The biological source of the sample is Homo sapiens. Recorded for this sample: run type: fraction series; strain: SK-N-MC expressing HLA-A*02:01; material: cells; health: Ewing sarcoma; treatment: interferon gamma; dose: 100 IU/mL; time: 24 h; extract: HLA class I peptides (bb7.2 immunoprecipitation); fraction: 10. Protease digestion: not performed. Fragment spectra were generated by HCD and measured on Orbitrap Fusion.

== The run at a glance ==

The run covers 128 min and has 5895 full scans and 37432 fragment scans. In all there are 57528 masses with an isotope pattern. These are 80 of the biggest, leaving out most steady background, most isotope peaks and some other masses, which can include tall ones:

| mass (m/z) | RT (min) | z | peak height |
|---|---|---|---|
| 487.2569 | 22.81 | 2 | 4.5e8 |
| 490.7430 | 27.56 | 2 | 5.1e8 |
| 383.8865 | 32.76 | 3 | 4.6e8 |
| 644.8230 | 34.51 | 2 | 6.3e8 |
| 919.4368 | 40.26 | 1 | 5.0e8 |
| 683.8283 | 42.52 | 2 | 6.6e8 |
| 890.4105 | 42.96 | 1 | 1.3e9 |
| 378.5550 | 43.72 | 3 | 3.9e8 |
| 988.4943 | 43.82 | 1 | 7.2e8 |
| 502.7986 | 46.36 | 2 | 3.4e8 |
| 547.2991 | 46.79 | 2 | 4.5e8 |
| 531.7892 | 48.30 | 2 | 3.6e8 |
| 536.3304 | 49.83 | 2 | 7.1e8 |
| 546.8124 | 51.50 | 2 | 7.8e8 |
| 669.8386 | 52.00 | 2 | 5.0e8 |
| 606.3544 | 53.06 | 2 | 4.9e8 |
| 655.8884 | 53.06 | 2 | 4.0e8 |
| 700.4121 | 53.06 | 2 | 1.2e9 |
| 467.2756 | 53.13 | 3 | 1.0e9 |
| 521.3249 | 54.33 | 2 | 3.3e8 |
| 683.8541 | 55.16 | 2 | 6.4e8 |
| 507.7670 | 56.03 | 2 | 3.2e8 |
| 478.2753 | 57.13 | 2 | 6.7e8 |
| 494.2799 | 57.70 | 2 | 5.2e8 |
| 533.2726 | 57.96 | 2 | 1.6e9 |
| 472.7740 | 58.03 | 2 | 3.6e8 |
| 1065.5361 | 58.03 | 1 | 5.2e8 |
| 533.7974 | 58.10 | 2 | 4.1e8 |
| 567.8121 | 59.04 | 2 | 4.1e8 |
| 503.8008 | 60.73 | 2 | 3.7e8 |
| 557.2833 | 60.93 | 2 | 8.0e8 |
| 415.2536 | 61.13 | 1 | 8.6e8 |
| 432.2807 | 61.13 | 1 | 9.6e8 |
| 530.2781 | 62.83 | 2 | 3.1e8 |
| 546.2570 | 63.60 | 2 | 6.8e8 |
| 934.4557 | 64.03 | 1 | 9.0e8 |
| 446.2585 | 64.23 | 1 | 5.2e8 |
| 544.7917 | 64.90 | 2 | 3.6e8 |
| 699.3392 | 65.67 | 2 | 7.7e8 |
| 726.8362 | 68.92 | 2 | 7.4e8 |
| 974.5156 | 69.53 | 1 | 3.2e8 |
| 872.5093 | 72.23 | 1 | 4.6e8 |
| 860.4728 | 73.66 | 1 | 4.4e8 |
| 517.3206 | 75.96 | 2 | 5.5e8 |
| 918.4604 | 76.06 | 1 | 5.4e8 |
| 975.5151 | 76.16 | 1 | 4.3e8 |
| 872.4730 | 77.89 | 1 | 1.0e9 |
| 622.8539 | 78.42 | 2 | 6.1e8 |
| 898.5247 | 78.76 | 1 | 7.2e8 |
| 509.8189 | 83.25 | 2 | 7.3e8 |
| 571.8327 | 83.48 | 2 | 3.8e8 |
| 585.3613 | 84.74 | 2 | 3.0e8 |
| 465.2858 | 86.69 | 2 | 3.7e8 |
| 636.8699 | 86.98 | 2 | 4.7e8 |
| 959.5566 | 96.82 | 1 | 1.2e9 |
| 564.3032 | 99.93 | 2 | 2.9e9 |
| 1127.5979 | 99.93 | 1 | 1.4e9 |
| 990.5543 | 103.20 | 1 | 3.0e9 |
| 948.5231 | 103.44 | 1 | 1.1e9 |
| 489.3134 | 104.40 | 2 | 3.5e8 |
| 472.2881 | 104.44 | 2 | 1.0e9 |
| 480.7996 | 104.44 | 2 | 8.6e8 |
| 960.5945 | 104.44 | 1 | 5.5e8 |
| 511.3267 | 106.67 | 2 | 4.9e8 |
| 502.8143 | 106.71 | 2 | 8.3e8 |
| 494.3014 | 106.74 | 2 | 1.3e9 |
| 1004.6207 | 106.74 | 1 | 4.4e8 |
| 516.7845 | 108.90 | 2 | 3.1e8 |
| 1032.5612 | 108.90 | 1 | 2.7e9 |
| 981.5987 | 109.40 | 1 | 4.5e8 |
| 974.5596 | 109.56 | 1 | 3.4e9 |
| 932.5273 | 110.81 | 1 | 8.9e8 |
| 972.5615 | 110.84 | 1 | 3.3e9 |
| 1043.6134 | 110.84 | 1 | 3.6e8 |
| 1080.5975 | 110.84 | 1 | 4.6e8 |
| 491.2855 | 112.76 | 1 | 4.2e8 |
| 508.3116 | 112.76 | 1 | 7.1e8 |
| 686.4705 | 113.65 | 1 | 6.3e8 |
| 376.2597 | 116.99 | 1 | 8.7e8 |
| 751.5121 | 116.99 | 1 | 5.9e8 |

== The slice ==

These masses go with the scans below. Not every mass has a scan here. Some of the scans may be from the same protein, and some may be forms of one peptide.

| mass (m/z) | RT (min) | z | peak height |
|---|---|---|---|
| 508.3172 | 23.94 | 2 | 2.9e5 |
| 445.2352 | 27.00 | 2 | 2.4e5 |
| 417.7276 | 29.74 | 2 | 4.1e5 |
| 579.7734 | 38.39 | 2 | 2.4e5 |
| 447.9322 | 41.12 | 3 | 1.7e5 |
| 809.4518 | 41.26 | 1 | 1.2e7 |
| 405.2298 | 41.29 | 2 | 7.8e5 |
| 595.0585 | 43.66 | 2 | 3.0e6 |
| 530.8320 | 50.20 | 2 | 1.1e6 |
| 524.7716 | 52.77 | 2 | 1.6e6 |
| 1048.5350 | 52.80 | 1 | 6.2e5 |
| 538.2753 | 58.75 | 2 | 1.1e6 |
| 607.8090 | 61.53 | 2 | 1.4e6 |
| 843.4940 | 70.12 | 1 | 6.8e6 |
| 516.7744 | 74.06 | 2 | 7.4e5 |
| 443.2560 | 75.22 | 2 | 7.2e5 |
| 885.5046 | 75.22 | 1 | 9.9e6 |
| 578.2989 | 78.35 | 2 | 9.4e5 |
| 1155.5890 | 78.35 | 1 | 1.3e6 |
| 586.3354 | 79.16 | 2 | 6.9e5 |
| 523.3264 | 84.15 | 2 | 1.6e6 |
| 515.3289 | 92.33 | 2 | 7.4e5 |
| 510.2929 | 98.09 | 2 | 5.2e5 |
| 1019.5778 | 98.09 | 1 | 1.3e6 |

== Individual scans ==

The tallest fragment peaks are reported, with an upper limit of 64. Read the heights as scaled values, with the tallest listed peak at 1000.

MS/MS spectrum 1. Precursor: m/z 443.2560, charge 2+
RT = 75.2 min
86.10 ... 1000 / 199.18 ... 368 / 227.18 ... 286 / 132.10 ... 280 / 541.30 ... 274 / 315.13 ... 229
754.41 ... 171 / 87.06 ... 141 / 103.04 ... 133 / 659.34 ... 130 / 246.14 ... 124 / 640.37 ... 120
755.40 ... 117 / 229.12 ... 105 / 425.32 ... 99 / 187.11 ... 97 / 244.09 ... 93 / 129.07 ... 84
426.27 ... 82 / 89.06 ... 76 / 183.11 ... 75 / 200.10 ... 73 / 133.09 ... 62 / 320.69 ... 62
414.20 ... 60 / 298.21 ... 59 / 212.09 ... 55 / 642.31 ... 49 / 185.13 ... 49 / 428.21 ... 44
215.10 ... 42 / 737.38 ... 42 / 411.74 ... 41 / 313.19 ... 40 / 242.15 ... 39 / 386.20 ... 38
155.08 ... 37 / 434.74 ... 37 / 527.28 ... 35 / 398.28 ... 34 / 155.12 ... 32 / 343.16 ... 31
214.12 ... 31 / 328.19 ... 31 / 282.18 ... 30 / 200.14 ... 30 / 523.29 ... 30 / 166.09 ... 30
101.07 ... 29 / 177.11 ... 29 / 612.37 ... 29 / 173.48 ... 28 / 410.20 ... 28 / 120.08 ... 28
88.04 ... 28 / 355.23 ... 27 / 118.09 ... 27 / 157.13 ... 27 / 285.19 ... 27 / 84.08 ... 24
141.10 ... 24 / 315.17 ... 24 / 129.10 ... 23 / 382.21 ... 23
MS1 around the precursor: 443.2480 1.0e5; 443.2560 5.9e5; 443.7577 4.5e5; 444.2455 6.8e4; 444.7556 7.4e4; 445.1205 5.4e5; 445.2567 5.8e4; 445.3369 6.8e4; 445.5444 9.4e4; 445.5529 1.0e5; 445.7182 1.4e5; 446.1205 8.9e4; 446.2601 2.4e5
Interpreted peaks: y1 +L (132.10) | y2 +N (246.14) | y7 (659.34) | b2 +LL (227.18) | b3 +A (298.21) | b4 +G (355.23) | b5 +A (426.27) | b6 +D (541.30) | b7 +V (640.37) | b8 +N (754.41) | y2-NH3 (229.12) | y3-NH3 (328.19) | y7-NH3 (642.31) | b6-H2O (523.29) | b8-NH3 (737.38) | a2 (199.18) | a5 (398.28) | a7 (612.37) | precursor-NH3²⁺ (434.74) | int AG-CO (101.07) | int AG (129.07) | int LA-CO (157.13) | int LA (185.13) | int DV-CO (187.11) | int AGA (200.10) | int VN (214.12) | int DV (215.10) | int LAG (242.15) | int GAD (244.09) | int LAGA (313.19) | int AGAD (315.13) | int GADV (343.16) | L/I immonium (86.10) | N immonium (87.06) | D immonium (88.04)
Possible identities: {"LLAGADVNL": "99%"}
Protein: ATP-binding cassette sub-family F member 3 (ABCF3, Q9NUQ8)

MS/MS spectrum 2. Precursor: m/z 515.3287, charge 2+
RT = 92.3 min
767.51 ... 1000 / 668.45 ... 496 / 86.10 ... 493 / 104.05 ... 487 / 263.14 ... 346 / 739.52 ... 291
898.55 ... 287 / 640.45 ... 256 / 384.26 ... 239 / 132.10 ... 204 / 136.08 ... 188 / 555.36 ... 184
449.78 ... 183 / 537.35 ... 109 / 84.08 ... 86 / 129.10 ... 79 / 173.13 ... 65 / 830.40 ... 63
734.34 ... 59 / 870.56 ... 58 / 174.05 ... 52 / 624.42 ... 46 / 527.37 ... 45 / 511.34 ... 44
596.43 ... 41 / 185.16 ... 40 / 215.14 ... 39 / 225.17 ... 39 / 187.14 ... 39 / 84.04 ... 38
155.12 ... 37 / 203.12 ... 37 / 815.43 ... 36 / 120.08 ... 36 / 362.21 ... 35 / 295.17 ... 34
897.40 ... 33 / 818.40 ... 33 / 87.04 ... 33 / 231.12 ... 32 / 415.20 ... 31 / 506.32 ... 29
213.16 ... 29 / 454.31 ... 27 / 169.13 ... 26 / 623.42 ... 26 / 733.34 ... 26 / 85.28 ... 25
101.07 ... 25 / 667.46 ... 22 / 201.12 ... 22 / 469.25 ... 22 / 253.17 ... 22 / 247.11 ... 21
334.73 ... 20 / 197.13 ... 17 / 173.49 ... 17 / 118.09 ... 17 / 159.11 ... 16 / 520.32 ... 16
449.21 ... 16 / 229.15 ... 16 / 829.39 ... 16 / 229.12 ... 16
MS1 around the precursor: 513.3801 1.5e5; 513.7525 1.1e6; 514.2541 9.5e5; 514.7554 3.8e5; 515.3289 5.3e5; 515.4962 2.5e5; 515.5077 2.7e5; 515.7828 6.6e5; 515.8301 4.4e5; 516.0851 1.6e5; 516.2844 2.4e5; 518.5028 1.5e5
Interpreted peaks: y1 +L (132.10) | y2 +M (263.14) | y3 +V (362.21) | b4 (454.31) | b5 +T (555.36) | b6 +I (668.45) | b6²⁺ (334.73) | b7 +V (767.51) | b7²⁺ (384.26) | b8 +M (898.55) | b8²⁺ (449.78) | b2-NH3 (253.17) | b5-H2O (537.35) | a5 (527.37) | a6 (640.45) | a7 (739.52) | a8 (870.56) | precursor-H2O²⁺ (506.32) | int IV-CO (185.16) | int TI-CO (187.14) | int TI-H2O (197.13) | int VM-CO (203.12) | int IV (213.16) | int TI (215.14) | int VM (231.12) | L/I immonium (86.10) | M immonium (104.05)
Possible identities: {"RLLATIVML": "98%"}
Protein: Vesicle transport protein SFT2A (SFT2D1, Q8WV19)

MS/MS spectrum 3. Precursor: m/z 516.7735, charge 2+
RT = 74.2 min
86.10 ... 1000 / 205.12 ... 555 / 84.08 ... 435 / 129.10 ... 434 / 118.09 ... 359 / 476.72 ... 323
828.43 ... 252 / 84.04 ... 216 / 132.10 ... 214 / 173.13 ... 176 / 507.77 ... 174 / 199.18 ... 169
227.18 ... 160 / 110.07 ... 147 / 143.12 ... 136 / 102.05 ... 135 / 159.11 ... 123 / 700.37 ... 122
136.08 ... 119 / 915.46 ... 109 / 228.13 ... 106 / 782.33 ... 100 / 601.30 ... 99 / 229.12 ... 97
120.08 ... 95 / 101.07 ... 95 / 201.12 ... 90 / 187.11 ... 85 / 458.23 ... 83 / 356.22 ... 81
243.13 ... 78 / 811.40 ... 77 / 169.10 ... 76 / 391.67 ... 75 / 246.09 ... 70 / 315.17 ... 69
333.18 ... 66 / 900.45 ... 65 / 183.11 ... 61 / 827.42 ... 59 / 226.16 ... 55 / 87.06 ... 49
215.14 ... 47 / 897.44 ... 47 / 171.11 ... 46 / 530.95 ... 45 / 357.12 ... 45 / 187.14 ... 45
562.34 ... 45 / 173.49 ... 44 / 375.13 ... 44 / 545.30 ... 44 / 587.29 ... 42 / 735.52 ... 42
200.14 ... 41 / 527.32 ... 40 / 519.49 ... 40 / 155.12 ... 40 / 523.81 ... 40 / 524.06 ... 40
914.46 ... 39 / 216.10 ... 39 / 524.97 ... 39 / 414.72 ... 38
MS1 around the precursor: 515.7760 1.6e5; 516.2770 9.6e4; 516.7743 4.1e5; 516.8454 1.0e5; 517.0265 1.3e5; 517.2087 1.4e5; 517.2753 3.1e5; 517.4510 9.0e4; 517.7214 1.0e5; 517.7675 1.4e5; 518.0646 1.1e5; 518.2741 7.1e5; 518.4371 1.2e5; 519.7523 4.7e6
Interpreted peaks: y1 +V (118.09) | y2 +S (205.12) | y3 +Q (333.18) | b2 +IL (227.18) | b3 +E (356.22) | b5 +MN (601.30) | b6 +V (700.37) | b7 +Q (828.43) | b8 +S (915.46) | y2-H2O (187.11) | y3-H2O (315.17) | b7-NH3 (811.40) | b8-H2O (897.44) | a2 (199.18) | precursor-H2O²⁺ (507.77) | int VQ-CO (200.14) | int LE-CO (215.14) | int QS (216.10) | int VQ (228.13) | int LE (243.13) | int MN (246.09) | int EMN-H2O (357.12) | int EMN (375.13) | E-H2O immonium (84.04) | L/I immonium (86.10) | N immonium (87.06) | Q immonium (101.07) | E immonium (102.05)
Possible identities: {"ILEMNVQSV": "99%"}
Protein: Vacuolar protein sorting-associated protein 52 homolog (VPS52, Q8N1B4)

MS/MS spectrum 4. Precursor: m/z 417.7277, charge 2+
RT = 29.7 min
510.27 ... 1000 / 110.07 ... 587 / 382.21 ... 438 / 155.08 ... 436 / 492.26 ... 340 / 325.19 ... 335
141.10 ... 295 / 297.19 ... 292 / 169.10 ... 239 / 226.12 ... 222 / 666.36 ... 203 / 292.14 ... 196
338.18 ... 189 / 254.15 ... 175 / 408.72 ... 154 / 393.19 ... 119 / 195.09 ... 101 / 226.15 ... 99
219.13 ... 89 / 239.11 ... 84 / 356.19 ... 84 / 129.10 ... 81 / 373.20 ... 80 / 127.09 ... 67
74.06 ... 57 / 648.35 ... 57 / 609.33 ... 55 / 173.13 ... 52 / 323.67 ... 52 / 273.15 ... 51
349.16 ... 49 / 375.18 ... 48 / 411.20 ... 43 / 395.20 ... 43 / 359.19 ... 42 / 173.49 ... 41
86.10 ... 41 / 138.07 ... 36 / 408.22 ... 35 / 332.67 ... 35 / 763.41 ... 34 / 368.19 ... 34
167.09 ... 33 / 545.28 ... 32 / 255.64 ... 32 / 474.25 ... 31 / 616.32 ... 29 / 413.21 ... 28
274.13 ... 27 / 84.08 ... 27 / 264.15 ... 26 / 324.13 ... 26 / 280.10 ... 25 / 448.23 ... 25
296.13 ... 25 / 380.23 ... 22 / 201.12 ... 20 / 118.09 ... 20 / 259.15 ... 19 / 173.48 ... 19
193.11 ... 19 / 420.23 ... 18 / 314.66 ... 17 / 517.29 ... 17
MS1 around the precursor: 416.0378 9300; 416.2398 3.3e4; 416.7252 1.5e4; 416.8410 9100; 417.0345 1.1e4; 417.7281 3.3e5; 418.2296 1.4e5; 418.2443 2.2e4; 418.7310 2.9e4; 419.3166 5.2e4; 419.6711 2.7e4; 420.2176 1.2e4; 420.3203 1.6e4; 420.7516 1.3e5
Interpreted peaks: y1 +V (118.09) | y2 +T (219.13) | y3 +H (356.19) | y4 +G (413.21) | y5 +P (510.27) | y5²⁺ (255.64) | y6 +V (609.33) | y7 +G (666.36) | y8 +P (763.41) | y8²⁺ (382.21) | b2 +AP (169.10) | b3 +G (226.12) | b4 +V (325.19) | b7 +PGH (616.32) | b8²⁺ +T (359.19) | y2-H2O (201.12) | y3-H2O (338.18) | y4-H2O (395.20) | y5-H2O (492.26) | y7-H2O (648.35) | y8-H2O²⁺ (373.20) | a2 (141.10) | a4 (297.19) | precursor-H2O²⁺ (408.72) | int PG-CO (127.09) | int PG (155.08) | int GH-CO (167.09) | int GH (195.09) | int HT (239.11) | int PGV (254.15) | int PGH (292.14) | int GHT (296.13) | int PGHT (393.19) | int PGVPG (408.22) | int PGVPGH (545.28) | T immonium (74.06) | H immonium (110.07)
Possible identities: {"APGVPGHTV": "99%"}
Protein: Forkhead box protein K1 (FOXK1, P85037)

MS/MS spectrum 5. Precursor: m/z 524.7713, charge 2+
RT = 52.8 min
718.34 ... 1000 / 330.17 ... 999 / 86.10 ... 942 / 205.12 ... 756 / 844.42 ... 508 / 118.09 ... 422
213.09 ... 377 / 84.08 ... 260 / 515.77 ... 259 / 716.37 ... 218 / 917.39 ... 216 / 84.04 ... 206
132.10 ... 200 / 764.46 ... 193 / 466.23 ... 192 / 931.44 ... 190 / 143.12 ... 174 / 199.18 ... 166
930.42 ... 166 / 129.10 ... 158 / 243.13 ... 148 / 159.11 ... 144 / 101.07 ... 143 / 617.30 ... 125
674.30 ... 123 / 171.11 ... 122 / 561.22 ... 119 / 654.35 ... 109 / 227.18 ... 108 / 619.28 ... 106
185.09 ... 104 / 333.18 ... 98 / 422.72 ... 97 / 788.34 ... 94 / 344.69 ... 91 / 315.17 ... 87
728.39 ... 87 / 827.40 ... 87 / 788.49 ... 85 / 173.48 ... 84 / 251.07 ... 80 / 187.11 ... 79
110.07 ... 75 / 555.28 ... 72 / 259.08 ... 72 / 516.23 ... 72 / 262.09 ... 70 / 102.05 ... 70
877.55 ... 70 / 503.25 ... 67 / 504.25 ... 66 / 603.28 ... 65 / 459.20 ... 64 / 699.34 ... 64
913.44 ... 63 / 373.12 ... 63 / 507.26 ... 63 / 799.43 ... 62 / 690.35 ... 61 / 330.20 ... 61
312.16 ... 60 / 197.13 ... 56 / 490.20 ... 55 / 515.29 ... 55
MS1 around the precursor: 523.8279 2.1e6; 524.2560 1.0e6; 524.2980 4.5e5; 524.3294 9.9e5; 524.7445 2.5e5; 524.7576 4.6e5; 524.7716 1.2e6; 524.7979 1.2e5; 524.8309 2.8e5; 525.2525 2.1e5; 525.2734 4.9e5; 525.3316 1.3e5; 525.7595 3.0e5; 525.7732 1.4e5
Relative to scan 3, this peptide measures about 16.00 Da heavier. Recurring here: scan 3's b2, y1, y2 and y3. Shifted by that mass: scan 3's b5 to 617.30, b6 to 716.37, b7 to 844.42.
Interpreted peaks: y1 +V (118.09) | y2 +S (205.12) | y3 +Q (333.18) | b2 +IL (227.18) | b4 +EM[Oxidation] (503.25) | b5 +N (617.30) | b6 +V (716.37) | b7 +Q (844.42) | y2-H2O (187.11) | y3-H2O (315.17) | b6-NH3 (699.34) | b7-NH3 (827.40) | b8-H2O (913.44) | a2 (199.18) | precursor-H2O²⁺ (515.77) | int EM[Oxidation]NV (490.20) | E-H2O immonium (84.04) | L/I immonium (86.10) | Q immonium (101.07) | E immonium (102.05)
Possible identities: {"ILEM[Oxidation]NVQSV": "99%"}
Protein: Vacuolar protein sorting-associated protein 52 homolog (VPS52, Q8N1B4)

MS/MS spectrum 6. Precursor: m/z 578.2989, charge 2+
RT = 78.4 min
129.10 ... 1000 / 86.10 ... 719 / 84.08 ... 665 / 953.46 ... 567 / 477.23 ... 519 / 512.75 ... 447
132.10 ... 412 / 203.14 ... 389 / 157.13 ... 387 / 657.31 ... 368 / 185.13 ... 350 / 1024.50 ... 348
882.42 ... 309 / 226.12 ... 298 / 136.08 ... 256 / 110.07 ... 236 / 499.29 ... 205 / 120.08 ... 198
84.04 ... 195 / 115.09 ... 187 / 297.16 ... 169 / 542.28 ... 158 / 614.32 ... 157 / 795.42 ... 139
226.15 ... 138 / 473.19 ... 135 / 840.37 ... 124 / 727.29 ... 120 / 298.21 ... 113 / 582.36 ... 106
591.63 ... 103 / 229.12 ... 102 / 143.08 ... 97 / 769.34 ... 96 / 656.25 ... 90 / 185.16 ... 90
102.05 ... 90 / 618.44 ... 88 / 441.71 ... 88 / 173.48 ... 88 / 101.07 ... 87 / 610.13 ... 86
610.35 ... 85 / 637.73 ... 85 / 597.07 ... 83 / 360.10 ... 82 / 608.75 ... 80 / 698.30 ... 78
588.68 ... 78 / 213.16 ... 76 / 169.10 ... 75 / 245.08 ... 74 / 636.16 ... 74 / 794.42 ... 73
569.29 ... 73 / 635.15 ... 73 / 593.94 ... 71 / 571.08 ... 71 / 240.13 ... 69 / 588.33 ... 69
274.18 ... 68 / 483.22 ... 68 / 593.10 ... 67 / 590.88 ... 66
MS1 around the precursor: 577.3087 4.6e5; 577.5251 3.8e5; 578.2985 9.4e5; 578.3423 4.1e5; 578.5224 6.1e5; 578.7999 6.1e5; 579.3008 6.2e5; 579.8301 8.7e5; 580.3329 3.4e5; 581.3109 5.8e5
Interpreted peaks: y1 +L (132.10) | y2 +A (203.14) | y3 +A (274.18) | y5 +PQ (499.29) | y6 +D (614.32) | b2 +AL (185.13) | b3 +I (298.21) | b5 +DE (542.28) | b6 +D (657.31) | b8 +PQ (882.42) | b9 +A (953.46) | b10 +A (1024.50) | y8-H2O (840.37) | a2 (157.13) | precursor-H2O²⁺ (569.29) | int PQA (297.16) | int DED (360.10) | int IDED (473.19) | E-H2O immonium (84.04) | L/I immonium (86.10) | Q immonium (101.07) | E immonium (102.05)
Possible identities: {"ALIDEDPQAAL": "99%"}
Protein: Protein SGT1 homolog (SUGT1, Q9Y2Z0)

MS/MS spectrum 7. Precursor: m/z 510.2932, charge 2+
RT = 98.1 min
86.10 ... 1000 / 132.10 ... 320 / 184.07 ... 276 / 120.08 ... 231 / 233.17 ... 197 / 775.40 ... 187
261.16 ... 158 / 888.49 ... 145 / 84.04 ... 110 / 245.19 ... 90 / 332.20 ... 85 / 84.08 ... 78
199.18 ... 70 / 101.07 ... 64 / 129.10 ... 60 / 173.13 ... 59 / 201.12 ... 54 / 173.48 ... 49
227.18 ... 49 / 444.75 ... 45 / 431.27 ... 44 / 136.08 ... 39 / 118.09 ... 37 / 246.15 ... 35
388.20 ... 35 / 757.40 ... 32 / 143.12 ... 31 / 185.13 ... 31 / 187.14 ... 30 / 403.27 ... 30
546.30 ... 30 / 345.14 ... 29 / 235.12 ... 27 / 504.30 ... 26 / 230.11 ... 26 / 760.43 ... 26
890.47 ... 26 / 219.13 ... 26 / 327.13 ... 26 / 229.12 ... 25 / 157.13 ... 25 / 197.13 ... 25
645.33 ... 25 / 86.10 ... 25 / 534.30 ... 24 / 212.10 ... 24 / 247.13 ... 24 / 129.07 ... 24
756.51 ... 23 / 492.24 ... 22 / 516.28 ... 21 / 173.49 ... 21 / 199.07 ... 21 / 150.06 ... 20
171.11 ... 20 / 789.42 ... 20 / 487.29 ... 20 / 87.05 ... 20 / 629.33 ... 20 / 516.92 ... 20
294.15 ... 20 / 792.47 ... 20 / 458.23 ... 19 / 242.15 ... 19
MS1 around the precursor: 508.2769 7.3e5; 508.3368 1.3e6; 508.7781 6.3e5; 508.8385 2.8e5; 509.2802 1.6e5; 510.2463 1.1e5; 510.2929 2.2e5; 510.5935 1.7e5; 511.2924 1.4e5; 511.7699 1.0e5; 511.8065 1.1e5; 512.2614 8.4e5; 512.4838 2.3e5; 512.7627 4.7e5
Interpreted peaks: y1 +L (132.10) | y2 +L (245.19) | b2 +FL (261.16) | b3 +A (332.20) | b4 +V (431.27) | b5 +D (546.30) | b7 +TQ (775.40) | b8 +L (888.49) | y2-H2O (227.18) | b6-H2O (629.33) | b7-H2O (757.40) | a2 (233.17) | a4 (403.27) | int AV-CO (143.12) | int LA-CO (157.13) | int AV (171.11) | int LA (185.13) | int TQ-H2O (212.10) | int TQ (230.11) | int QL (242.15) | int DTQ-H2O (327.13) | int DTQ (345.14) | int DTQL (458.23) | Q-NH3 immonium (84.04) | L/I immonium (86.10) | Q immonium (101.07) | F immonium (120.08)
Possible identities: {"FLAVDTQLL": "99%"}
Protein: Protein lifeguard 1 (GRINA, Q7Z429)

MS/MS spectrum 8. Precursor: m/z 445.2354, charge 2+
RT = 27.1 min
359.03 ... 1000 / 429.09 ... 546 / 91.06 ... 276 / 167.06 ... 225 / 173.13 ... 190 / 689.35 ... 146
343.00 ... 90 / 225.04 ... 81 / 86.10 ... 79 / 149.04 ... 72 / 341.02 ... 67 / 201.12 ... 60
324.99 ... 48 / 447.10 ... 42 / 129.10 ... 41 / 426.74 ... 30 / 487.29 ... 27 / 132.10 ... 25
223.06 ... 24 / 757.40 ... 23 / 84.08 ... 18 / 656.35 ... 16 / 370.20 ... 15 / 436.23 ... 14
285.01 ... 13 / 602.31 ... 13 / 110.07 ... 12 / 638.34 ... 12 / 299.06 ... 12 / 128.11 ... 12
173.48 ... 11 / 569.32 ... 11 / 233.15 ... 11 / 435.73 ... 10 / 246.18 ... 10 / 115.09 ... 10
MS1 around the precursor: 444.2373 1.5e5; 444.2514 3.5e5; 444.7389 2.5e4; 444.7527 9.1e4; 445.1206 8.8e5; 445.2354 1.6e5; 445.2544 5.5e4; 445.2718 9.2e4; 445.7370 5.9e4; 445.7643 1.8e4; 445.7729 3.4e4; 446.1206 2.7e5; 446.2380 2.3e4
Interpreted peaks: y2 +KV (246.18) | y5 +GPS (487.29) | y6 +D (602.31) | y7 +S (689.35) | b2 +SI (201.12) | a2 (173.13) | precursor-H2O²⁺ (436.23) | K-NH3 immonium (84.08) | L/I immonium (86.10)
Possible identities: {"SISDGPSKV": "99%"}
Protein: Coilin (COIL, P38432)

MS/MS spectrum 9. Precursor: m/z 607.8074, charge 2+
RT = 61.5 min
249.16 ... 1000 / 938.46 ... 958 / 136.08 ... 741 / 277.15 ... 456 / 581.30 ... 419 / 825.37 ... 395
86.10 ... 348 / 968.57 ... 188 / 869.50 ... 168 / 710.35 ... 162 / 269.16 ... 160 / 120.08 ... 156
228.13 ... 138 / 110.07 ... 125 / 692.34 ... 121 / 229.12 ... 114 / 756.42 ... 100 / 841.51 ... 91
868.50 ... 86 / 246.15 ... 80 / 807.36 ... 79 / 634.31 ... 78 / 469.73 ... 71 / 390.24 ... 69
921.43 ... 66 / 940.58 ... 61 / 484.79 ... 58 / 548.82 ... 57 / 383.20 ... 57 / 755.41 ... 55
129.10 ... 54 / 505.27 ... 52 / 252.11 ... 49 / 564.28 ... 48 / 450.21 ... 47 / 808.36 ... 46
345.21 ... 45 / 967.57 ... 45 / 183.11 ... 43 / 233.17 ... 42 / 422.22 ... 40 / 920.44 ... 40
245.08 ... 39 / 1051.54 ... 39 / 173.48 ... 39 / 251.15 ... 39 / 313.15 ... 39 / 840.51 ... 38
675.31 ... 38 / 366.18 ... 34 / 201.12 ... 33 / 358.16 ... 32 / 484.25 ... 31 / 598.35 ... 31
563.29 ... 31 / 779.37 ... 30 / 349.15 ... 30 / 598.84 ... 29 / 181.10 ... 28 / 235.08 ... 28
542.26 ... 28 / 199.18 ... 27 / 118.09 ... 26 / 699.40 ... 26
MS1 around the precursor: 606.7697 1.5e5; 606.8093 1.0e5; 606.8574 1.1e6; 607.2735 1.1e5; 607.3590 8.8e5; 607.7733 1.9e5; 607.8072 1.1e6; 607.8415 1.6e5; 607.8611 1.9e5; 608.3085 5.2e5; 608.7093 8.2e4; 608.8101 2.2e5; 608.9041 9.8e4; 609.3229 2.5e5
Interpreted peaks: y2 +HL (269.16) | y3 +N (383.20) | y4 +T (484.25) | y5 +P (581.30) | y6 +E (710.35) | y7 +D (825.37) | y8 +L (938.46) | y8²⁺ (469.73) | y9 +I (1051.54) | b2 +YI (277.15) | b3 +L (390.24) | b4 +D (505.27) | b5 +E (634.31) | b9²⁺ (542.26) | y2-H2O (251.15) | y3-NH3 (366.18) | y5-H2O (563.29) | y5-NH3 (564.28) | y6-H2O (692.34) | y7-H2O (807.36) | y7-NH3 (808.36) | y8-H2O (920.44) | y8-NH3 (921.43) | a2 (249.16) | int LD-CO (201.12) | int LD (229.12) | int DE (245.08) | int NH (252.11) | int PTN (313.15) | int LDE (358.16) | int PTNH (450.21) | L/I immonium (86.10) | H immonium (110.07) | Y immonium (136.08)
Possible identities: {"YILDEPTNHL": "99%"}
Protein: ATP-binding cassette sub-family F member 3 (ABCF3, Q9NUQ8)
Probable second peptide in the scan: RLNNVTGIVQV, charge 2, m/z 606.86; its peaks: y1 (118.09) | y2 (246.15) | y3 (345.21) | b7 (755.41) | b8 (868.50) | b9 (967.57)

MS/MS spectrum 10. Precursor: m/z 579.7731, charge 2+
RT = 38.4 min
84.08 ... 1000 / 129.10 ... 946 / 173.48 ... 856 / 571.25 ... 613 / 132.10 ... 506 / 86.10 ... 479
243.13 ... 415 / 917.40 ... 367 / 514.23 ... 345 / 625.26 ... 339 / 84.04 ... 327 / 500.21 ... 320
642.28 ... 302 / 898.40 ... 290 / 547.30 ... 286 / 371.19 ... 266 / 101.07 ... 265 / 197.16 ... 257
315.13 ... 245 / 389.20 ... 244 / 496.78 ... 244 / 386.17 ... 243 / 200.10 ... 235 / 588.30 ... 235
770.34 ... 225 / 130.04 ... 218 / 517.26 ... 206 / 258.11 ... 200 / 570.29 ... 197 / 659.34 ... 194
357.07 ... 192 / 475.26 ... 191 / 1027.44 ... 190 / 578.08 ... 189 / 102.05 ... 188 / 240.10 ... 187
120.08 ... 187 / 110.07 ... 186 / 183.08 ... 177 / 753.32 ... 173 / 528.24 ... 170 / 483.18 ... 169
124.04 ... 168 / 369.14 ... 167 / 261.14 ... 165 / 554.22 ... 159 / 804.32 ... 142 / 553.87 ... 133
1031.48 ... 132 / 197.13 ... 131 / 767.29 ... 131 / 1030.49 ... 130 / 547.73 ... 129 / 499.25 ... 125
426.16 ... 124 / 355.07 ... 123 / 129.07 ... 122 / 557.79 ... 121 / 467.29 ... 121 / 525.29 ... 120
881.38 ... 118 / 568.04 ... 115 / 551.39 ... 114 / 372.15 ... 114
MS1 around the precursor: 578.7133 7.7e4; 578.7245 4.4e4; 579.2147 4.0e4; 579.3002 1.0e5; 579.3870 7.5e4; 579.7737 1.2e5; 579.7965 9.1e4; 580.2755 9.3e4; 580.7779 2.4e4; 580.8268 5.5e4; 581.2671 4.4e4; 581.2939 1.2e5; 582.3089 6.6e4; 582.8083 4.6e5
Interpreted peaks: y1 +L (132.10) | y2 +E (261.14) | y3 +Q (389.20) | y4 +Q (517.26) | y5 +A (588.30) | y6 +A (659.34) | b2 +AQ (200.10) | b3 +D (315.13) | b4 +A (386.17) | b5 +N (500.21) | b6 +A (571.25) | b7 +A (642.28) | b8 +Q (770.34) | b9 +Q (898.40) | b10 +E (1027.44) | y2-H2O (243.13) | y3-H2O (371.19) | y4-H2O (499.25) | y5-H2O (570.29) | b2-NH3 (183.08) | b4-NH3 (369.14) | b5-NH3 (483.18) | b6-NH3 (554.22) | b7-NH3 (625.26) | b8-NH3 (753.32) | b9-NH3 (881.38) | int QE-H2O (240.10) | int QE (258.11) | int DANA (372.15) | E-H2O immonium (84.04) | L/I immonium (86.10) | Q immonium (101.07) | E immonium (102.05)
Possible identities: {"AQDANAAQQEL": "99%"}
Protein: General transcription factor 3C polypeptide 3 (GTF3C3, Q9Y5Q9)

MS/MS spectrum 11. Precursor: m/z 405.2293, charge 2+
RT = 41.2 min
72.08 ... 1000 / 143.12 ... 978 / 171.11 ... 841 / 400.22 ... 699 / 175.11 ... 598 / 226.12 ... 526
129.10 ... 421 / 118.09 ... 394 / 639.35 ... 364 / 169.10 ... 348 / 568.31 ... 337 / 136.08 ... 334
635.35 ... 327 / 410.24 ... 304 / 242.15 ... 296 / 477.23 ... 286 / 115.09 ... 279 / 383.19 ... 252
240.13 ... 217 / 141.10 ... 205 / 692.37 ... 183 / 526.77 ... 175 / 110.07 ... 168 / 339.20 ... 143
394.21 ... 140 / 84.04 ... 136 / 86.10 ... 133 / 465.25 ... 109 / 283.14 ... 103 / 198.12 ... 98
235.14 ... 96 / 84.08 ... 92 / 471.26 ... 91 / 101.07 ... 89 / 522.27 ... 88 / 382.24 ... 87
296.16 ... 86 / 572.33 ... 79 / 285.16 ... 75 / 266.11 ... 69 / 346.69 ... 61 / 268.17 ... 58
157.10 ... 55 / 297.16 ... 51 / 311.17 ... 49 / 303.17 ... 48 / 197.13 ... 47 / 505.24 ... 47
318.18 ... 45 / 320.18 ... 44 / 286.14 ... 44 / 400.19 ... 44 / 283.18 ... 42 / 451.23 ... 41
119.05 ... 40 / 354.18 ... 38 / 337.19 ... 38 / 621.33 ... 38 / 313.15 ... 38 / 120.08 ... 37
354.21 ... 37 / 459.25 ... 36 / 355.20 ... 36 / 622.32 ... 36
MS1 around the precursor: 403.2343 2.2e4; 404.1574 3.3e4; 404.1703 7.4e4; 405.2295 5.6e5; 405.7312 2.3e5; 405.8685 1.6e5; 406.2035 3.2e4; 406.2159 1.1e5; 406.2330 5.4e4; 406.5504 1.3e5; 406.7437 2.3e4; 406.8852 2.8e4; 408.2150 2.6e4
Interpreted peaks: y1 +V (118.09) | y2 +G (175.11) | y3 +Q (303.17) | y4 +P (400.22) | y5 +A (471.26) | y6 +P (568.31) | y7 +A (639.35) | b2 +AV (171.11) | b3 +A (242.15) | b4 +P (339.20) | b5 +A (410.24) | b7 +PQ (635.35) | b8 +G (692.37) | y2-H2O (157.10) | y3-H2O (285.16) | y3-NH3 (286.14) | y4-NH3 (383.19) | y7-NH3 (622.32) | a2 (143.12) | a5 (382.24) | int AP-CO (141.10) | int AP (169.10) | int PQ-CO (198.12) | int PQ (226.12) | int APA (240.13) | int VAP (268.17) | int PQG (283.14) | int APQ (297.16) | int APAP (337.19) | int APQG (354.18) | int PAPQ (394.21) | int PAPQG (451.23) | V immonium (72.08) | Q-NH3 immonium (84.04) | Q immonium (101.07)
Possible identities: {"AVAPAPQGV": "99%"}
Protein: Proline/serine-rich coiled-coil protein 1 (PSRC1, Q6PGN9)

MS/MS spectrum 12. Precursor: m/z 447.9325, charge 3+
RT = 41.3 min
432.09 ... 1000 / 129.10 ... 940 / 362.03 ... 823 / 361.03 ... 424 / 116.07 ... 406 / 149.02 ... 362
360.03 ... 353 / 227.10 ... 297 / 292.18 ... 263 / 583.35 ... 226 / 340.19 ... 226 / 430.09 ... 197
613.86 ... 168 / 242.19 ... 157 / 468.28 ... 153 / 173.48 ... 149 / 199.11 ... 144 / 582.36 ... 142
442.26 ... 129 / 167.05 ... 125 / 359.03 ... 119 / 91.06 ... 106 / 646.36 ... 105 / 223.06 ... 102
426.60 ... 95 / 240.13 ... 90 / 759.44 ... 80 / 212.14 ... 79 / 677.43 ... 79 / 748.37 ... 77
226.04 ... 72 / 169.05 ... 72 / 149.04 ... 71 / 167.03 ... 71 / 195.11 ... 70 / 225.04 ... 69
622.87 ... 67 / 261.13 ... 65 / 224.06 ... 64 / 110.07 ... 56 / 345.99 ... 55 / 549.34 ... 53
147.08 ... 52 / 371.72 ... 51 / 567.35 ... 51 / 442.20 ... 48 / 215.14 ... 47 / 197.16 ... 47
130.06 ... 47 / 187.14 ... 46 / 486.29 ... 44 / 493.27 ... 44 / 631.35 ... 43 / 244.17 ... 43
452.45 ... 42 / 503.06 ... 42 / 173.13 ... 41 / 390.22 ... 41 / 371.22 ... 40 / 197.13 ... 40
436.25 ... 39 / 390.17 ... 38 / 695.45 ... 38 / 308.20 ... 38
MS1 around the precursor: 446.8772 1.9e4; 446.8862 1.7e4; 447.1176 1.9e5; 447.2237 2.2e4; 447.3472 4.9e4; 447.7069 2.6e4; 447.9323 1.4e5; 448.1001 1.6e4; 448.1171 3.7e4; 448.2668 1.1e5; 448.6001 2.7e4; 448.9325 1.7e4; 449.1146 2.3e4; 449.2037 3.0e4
Interpreted peaks: y1 +P (116.07) | y2 +K (244.17) | y4 +EL (486.29) | y5 +P (583.35) | y5²⁺ (292.18) | b3²⁺ +KM[Oxidation]L (195.11) | b5 +EK (646.36) | b6 +L (759.44) | b8²⁺ +PE (493.27) | b10²⁺ +LK (613.86) | y4-H2O (468.28) | b2-CH4SO (212.14) | b5-CH4SO (582.36) | b6-CH4SO (695.45) | b6-H2O²⁺ (371.22) | precursor-CH4SO³⁺ (426.60) | precursor-NH3³⁺ (442.26)
Possible identities: {"KM[Oxidation]LEKLPELKP": "95%"}
Protein: ATP-binding cassette sub-family F member 3 (ABCF3, Q9NUQ8)

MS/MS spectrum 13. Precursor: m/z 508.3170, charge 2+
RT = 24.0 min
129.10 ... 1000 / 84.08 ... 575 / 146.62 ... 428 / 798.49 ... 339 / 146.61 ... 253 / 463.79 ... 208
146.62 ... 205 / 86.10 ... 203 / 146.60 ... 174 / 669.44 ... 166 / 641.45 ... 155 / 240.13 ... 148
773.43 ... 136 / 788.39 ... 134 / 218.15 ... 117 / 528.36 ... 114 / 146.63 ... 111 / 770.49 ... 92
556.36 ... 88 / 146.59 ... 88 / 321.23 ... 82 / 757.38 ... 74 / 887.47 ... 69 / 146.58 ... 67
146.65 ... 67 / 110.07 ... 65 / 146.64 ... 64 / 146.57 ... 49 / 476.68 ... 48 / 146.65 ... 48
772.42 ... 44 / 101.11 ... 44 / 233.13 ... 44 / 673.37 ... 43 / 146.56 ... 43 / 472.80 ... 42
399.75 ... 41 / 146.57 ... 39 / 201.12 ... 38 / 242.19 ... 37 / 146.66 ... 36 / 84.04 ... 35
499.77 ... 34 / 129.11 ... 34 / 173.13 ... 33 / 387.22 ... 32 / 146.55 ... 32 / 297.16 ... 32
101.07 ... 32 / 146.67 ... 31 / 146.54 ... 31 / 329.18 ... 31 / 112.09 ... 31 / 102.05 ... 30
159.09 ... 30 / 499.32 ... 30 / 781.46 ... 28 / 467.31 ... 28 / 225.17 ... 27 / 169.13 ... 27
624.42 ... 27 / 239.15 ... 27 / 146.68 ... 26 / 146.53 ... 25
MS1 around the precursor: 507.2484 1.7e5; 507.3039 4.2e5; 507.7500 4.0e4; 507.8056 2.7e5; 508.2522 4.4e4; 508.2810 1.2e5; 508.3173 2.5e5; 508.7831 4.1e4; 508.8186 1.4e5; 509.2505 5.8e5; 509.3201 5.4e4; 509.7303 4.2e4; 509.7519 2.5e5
Interpreted peaks: y2 +KA (218.15) | b5 (556.36) | b6 +I (669.44) | b7 +E (798.49) | b7²⁺ (399.75) | b8²⁺ +K (463.79) | y2-NH3 (201.12) | y3-H2O (329.18) | b4-H2O (467.31) | b7-NH3 (781.46) | a5 (528.36) | a6 (641.45) | a7 (770.49) | precursor-H2O²⁺ (499.32) | E-H2O immonium (84.04) | K-NH3 immonium (84.08) | L/I immonium (86.10) | K immonium (101.11) | E immonium (102.05) | R-NH3 immonium (112.09)
Possible identities: {"RLKSAIEKA": "75%"}
Protein: Folliculin-interacting protein 2 (FNIP2, Q9P278), if the peptide is right

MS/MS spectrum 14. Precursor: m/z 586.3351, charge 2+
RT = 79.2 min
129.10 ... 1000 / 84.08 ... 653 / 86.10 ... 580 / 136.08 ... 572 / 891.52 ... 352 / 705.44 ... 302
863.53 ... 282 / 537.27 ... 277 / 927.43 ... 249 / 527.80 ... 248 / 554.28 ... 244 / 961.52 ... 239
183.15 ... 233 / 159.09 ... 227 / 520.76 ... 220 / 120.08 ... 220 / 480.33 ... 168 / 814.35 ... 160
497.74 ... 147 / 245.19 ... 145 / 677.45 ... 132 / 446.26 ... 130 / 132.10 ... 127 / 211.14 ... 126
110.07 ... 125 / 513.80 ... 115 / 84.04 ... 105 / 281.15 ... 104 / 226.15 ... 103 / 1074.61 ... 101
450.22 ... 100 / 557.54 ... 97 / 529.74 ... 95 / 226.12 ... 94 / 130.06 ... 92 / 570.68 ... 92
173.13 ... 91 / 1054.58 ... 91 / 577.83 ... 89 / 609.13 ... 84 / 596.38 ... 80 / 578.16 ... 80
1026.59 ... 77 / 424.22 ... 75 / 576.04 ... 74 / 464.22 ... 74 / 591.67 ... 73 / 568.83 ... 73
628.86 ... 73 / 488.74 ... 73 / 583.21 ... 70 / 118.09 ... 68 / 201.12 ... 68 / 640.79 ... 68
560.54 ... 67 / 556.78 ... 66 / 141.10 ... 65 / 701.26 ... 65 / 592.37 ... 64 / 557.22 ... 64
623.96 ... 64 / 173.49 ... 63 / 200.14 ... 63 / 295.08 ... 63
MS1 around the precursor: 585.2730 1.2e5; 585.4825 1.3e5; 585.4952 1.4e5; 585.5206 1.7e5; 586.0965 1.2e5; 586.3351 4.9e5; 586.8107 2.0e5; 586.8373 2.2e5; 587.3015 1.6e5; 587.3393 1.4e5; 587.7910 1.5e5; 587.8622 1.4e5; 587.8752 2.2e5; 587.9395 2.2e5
Interpreted peaks: y1 +V (118.09) | y2 +Y (281.15) | y7 (961.52) | y8 +L (1074.61) | b2 +PL (211.14) | b4 +LR (480.33) | b6 +PQ (705.44) | b7 +W (891.52) | b7²⁺ (446.26) | b8 +Y (1054.58) | b8²⁺ (527.80) | a2 (183.15) | a6 (677.45) | a7 (863.53) | a8 (1026.59) | Q-NH3 immonium (84.04) | L/I immonium (86.10) | Y immonium (136.08) | W immonium (159.09)
Possible identities: {"PLLRPQWYV": "99%"}
Protein: Valine--tRNA ligase (VARS1, P26640)

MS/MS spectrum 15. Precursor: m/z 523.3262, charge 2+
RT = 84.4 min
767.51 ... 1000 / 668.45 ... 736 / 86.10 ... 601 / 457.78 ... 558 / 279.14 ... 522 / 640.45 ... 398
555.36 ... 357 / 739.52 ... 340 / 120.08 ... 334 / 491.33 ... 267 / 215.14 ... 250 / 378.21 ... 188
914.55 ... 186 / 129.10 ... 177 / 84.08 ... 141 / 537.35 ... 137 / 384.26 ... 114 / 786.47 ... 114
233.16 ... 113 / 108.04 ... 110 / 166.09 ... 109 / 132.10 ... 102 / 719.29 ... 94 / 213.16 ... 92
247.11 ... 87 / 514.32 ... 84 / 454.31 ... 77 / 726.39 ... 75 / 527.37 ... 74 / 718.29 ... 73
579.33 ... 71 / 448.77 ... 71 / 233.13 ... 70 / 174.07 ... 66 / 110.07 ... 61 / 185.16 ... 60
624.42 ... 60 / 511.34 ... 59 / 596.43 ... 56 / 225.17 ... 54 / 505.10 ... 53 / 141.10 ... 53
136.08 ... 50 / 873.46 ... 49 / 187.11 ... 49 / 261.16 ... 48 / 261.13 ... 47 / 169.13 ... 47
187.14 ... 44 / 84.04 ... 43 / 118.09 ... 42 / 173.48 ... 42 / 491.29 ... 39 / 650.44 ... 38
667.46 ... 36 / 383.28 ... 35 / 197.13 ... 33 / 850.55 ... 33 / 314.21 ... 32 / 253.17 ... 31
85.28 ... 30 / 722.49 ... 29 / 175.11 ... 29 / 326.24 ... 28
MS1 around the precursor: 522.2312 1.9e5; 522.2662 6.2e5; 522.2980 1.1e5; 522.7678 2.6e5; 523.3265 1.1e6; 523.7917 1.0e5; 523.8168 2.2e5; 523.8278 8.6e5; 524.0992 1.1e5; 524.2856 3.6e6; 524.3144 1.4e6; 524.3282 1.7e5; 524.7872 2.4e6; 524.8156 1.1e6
Relative to scan 2, the neutral mass is about 15.99 Da heavier. Recurring here: scan 2's b4, b5, b6, b7, b7²⁺ and y1. Moved by the same mass, divided by the ion's charge: scan 2's b8 to 914.55, b8²⁺ to 457.78, y2 to 279.14, y3 to 378.21.
Interpreted peaks: y1 +L (132.10) | y2 +M[Oxidation] (279.14) | y3 +V (378.21) | y4 +I (491.29) | b3 +RLL (383.28) | b4 +A (454.31) | b5 +T (555.36) | b6 +I (668.45) | b7 +V (767.51) | b7²⁺ (384.26) | b8 +M[Oxidation] (914.55) | b8²⁺ (457.78) | y2-CH4SO (215.14) | y2-H2O (261.13) | y3-CH4SO (314.21) | b2-NH3 (253.17) | b5-H2O (537.35) | b6-H2O (650.44) | b8-CH4SO (850.55) | b8-H2O²⁺ (448.77) | a5 (527.37) | a6 (640.45) | a7 (739.52) | precursor-CH4SO²⁺ (491.33) | precursor-H2O²⁺ (514.32) | int IV-CO (185.16) | int IV (213.16) | int VM[Oxidation] (247.11) | L/I immonium (86.10)
Possible identities: {"RLLATIVM[Oxidation]L": "99%"}
Protein: Vesicle transport protein SFT2A (SFT2D1, Q8WV19)

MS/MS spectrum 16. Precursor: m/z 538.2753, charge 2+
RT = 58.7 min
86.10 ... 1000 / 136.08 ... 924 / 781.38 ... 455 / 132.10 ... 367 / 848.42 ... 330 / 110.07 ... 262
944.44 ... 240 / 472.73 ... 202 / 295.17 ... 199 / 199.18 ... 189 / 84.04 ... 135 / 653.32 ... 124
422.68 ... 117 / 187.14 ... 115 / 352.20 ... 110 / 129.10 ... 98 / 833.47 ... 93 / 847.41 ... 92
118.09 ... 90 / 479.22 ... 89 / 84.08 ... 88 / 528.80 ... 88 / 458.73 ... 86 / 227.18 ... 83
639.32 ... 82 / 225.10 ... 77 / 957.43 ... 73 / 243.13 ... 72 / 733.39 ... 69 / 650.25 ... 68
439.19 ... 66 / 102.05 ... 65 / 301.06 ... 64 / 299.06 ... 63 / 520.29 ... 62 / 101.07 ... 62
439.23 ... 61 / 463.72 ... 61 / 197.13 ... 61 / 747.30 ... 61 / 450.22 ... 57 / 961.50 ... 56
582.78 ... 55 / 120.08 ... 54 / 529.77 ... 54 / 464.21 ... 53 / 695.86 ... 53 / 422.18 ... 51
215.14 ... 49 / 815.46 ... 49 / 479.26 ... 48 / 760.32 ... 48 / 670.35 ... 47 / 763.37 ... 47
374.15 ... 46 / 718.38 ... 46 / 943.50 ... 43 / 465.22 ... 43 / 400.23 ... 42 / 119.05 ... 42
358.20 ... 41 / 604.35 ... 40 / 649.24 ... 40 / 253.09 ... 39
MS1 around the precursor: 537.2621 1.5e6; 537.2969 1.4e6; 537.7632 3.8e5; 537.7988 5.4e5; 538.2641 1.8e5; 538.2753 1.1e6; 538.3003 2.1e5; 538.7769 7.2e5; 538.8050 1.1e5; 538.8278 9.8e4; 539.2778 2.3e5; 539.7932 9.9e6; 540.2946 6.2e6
Interpreted peaks: y1 +L (132.10) | y2 +Y (295.17) | b2 +TL (215.14) | b3 +H (352.20) | b4 +S (439.23) | b6 +VD (653.32) | b7 +Q (781.38) | b8 +Y (944.44) | b8²⁺ (472.73) | b2-H2O (197.13) | b5-H2O (520.29) | b7-H2O (763.37) | b8-H2O²⁺ (463.72) | b8-NH3²⁺ (464.21) | a2 (187.14) | precursor-NH3²⁺ (529.77) | int HS (225.10) | int HSVD (439.19) | Q-NH3 immonium (84.04) | L/I immonium (86.10) | Q immonium (101.07) | H immonium (110.07) | Y immonium (136.08)
Possible identities: {"TLHSVDQYL": "99%"}
Protein: U6 snRNA-associated Sm-like protein LSm2 (LSM2, Q9Y333)

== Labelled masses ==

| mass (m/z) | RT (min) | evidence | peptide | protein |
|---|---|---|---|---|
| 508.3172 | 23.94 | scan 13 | RLKSAIEKA (uncertain) | FNIP2, if the peptide is right |
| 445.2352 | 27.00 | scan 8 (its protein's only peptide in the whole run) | SISDGPSKV | COIL (rests on one peptide) |
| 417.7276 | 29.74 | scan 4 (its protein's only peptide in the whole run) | APGVPGHTV | FOXK1 (rests on one peptide) |
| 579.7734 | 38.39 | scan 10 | AQDANAAQQEL | GTF3C3 |
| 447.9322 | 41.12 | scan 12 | KM[Oxidation]LEKLPELKP | ABCF3 |
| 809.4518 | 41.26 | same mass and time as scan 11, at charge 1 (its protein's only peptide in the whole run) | AVAPAPQGV | PSRC1 (rests on one peptide) |
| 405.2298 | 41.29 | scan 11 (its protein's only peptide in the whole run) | AVAPAPQGV | PSRC1 (rests on one peptide) |
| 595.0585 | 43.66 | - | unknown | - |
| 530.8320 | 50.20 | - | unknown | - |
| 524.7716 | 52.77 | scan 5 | ILEM[Oxidation]NVQSV | VPS52 |
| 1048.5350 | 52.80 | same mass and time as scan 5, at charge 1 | ILEM[Oxidation]NVQSV | VPS52 |
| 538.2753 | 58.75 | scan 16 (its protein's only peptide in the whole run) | TLHSVDQYL | LSM2 (rests on one peptide) |
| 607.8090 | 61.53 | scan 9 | YILDEPTNHL | ABCF3 |
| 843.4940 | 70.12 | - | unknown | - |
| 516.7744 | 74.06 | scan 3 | ILEMNVQSV | VPS52 |
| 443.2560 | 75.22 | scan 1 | LLAGADVNL | ABCF3 |
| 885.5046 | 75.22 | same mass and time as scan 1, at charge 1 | LLAGADVNL | ABCF3 |
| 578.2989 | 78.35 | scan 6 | ALIDEDPQAAL | SUGT1 |
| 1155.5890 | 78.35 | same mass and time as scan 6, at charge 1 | ALIDEDPQAAL | SUGT1 |
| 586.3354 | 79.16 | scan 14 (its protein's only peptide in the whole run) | PLLRPQWYV | VARS1 (rests on one peptide) |
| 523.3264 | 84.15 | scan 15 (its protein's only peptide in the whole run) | RLLATIVM[Oxidation]L | SFT2D1 (rests on one peptide) |
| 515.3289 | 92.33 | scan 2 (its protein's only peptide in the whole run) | RLLATIVML | SFT2D1 (rests on one peptide) |
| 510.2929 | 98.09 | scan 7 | FLAVDTQLL | GRINA |
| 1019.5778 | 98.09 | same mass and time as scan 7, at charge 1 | FLAVDTQLL | GRINA |

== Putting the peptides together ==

- Scans 1, 9 and 12: 3 peptides of ATP-binding cassette sub-family F member 3 (ABCF3, Q9NUQ8). These scans cover residues 192-200, 459-469 and 632-641 of its 709 residues.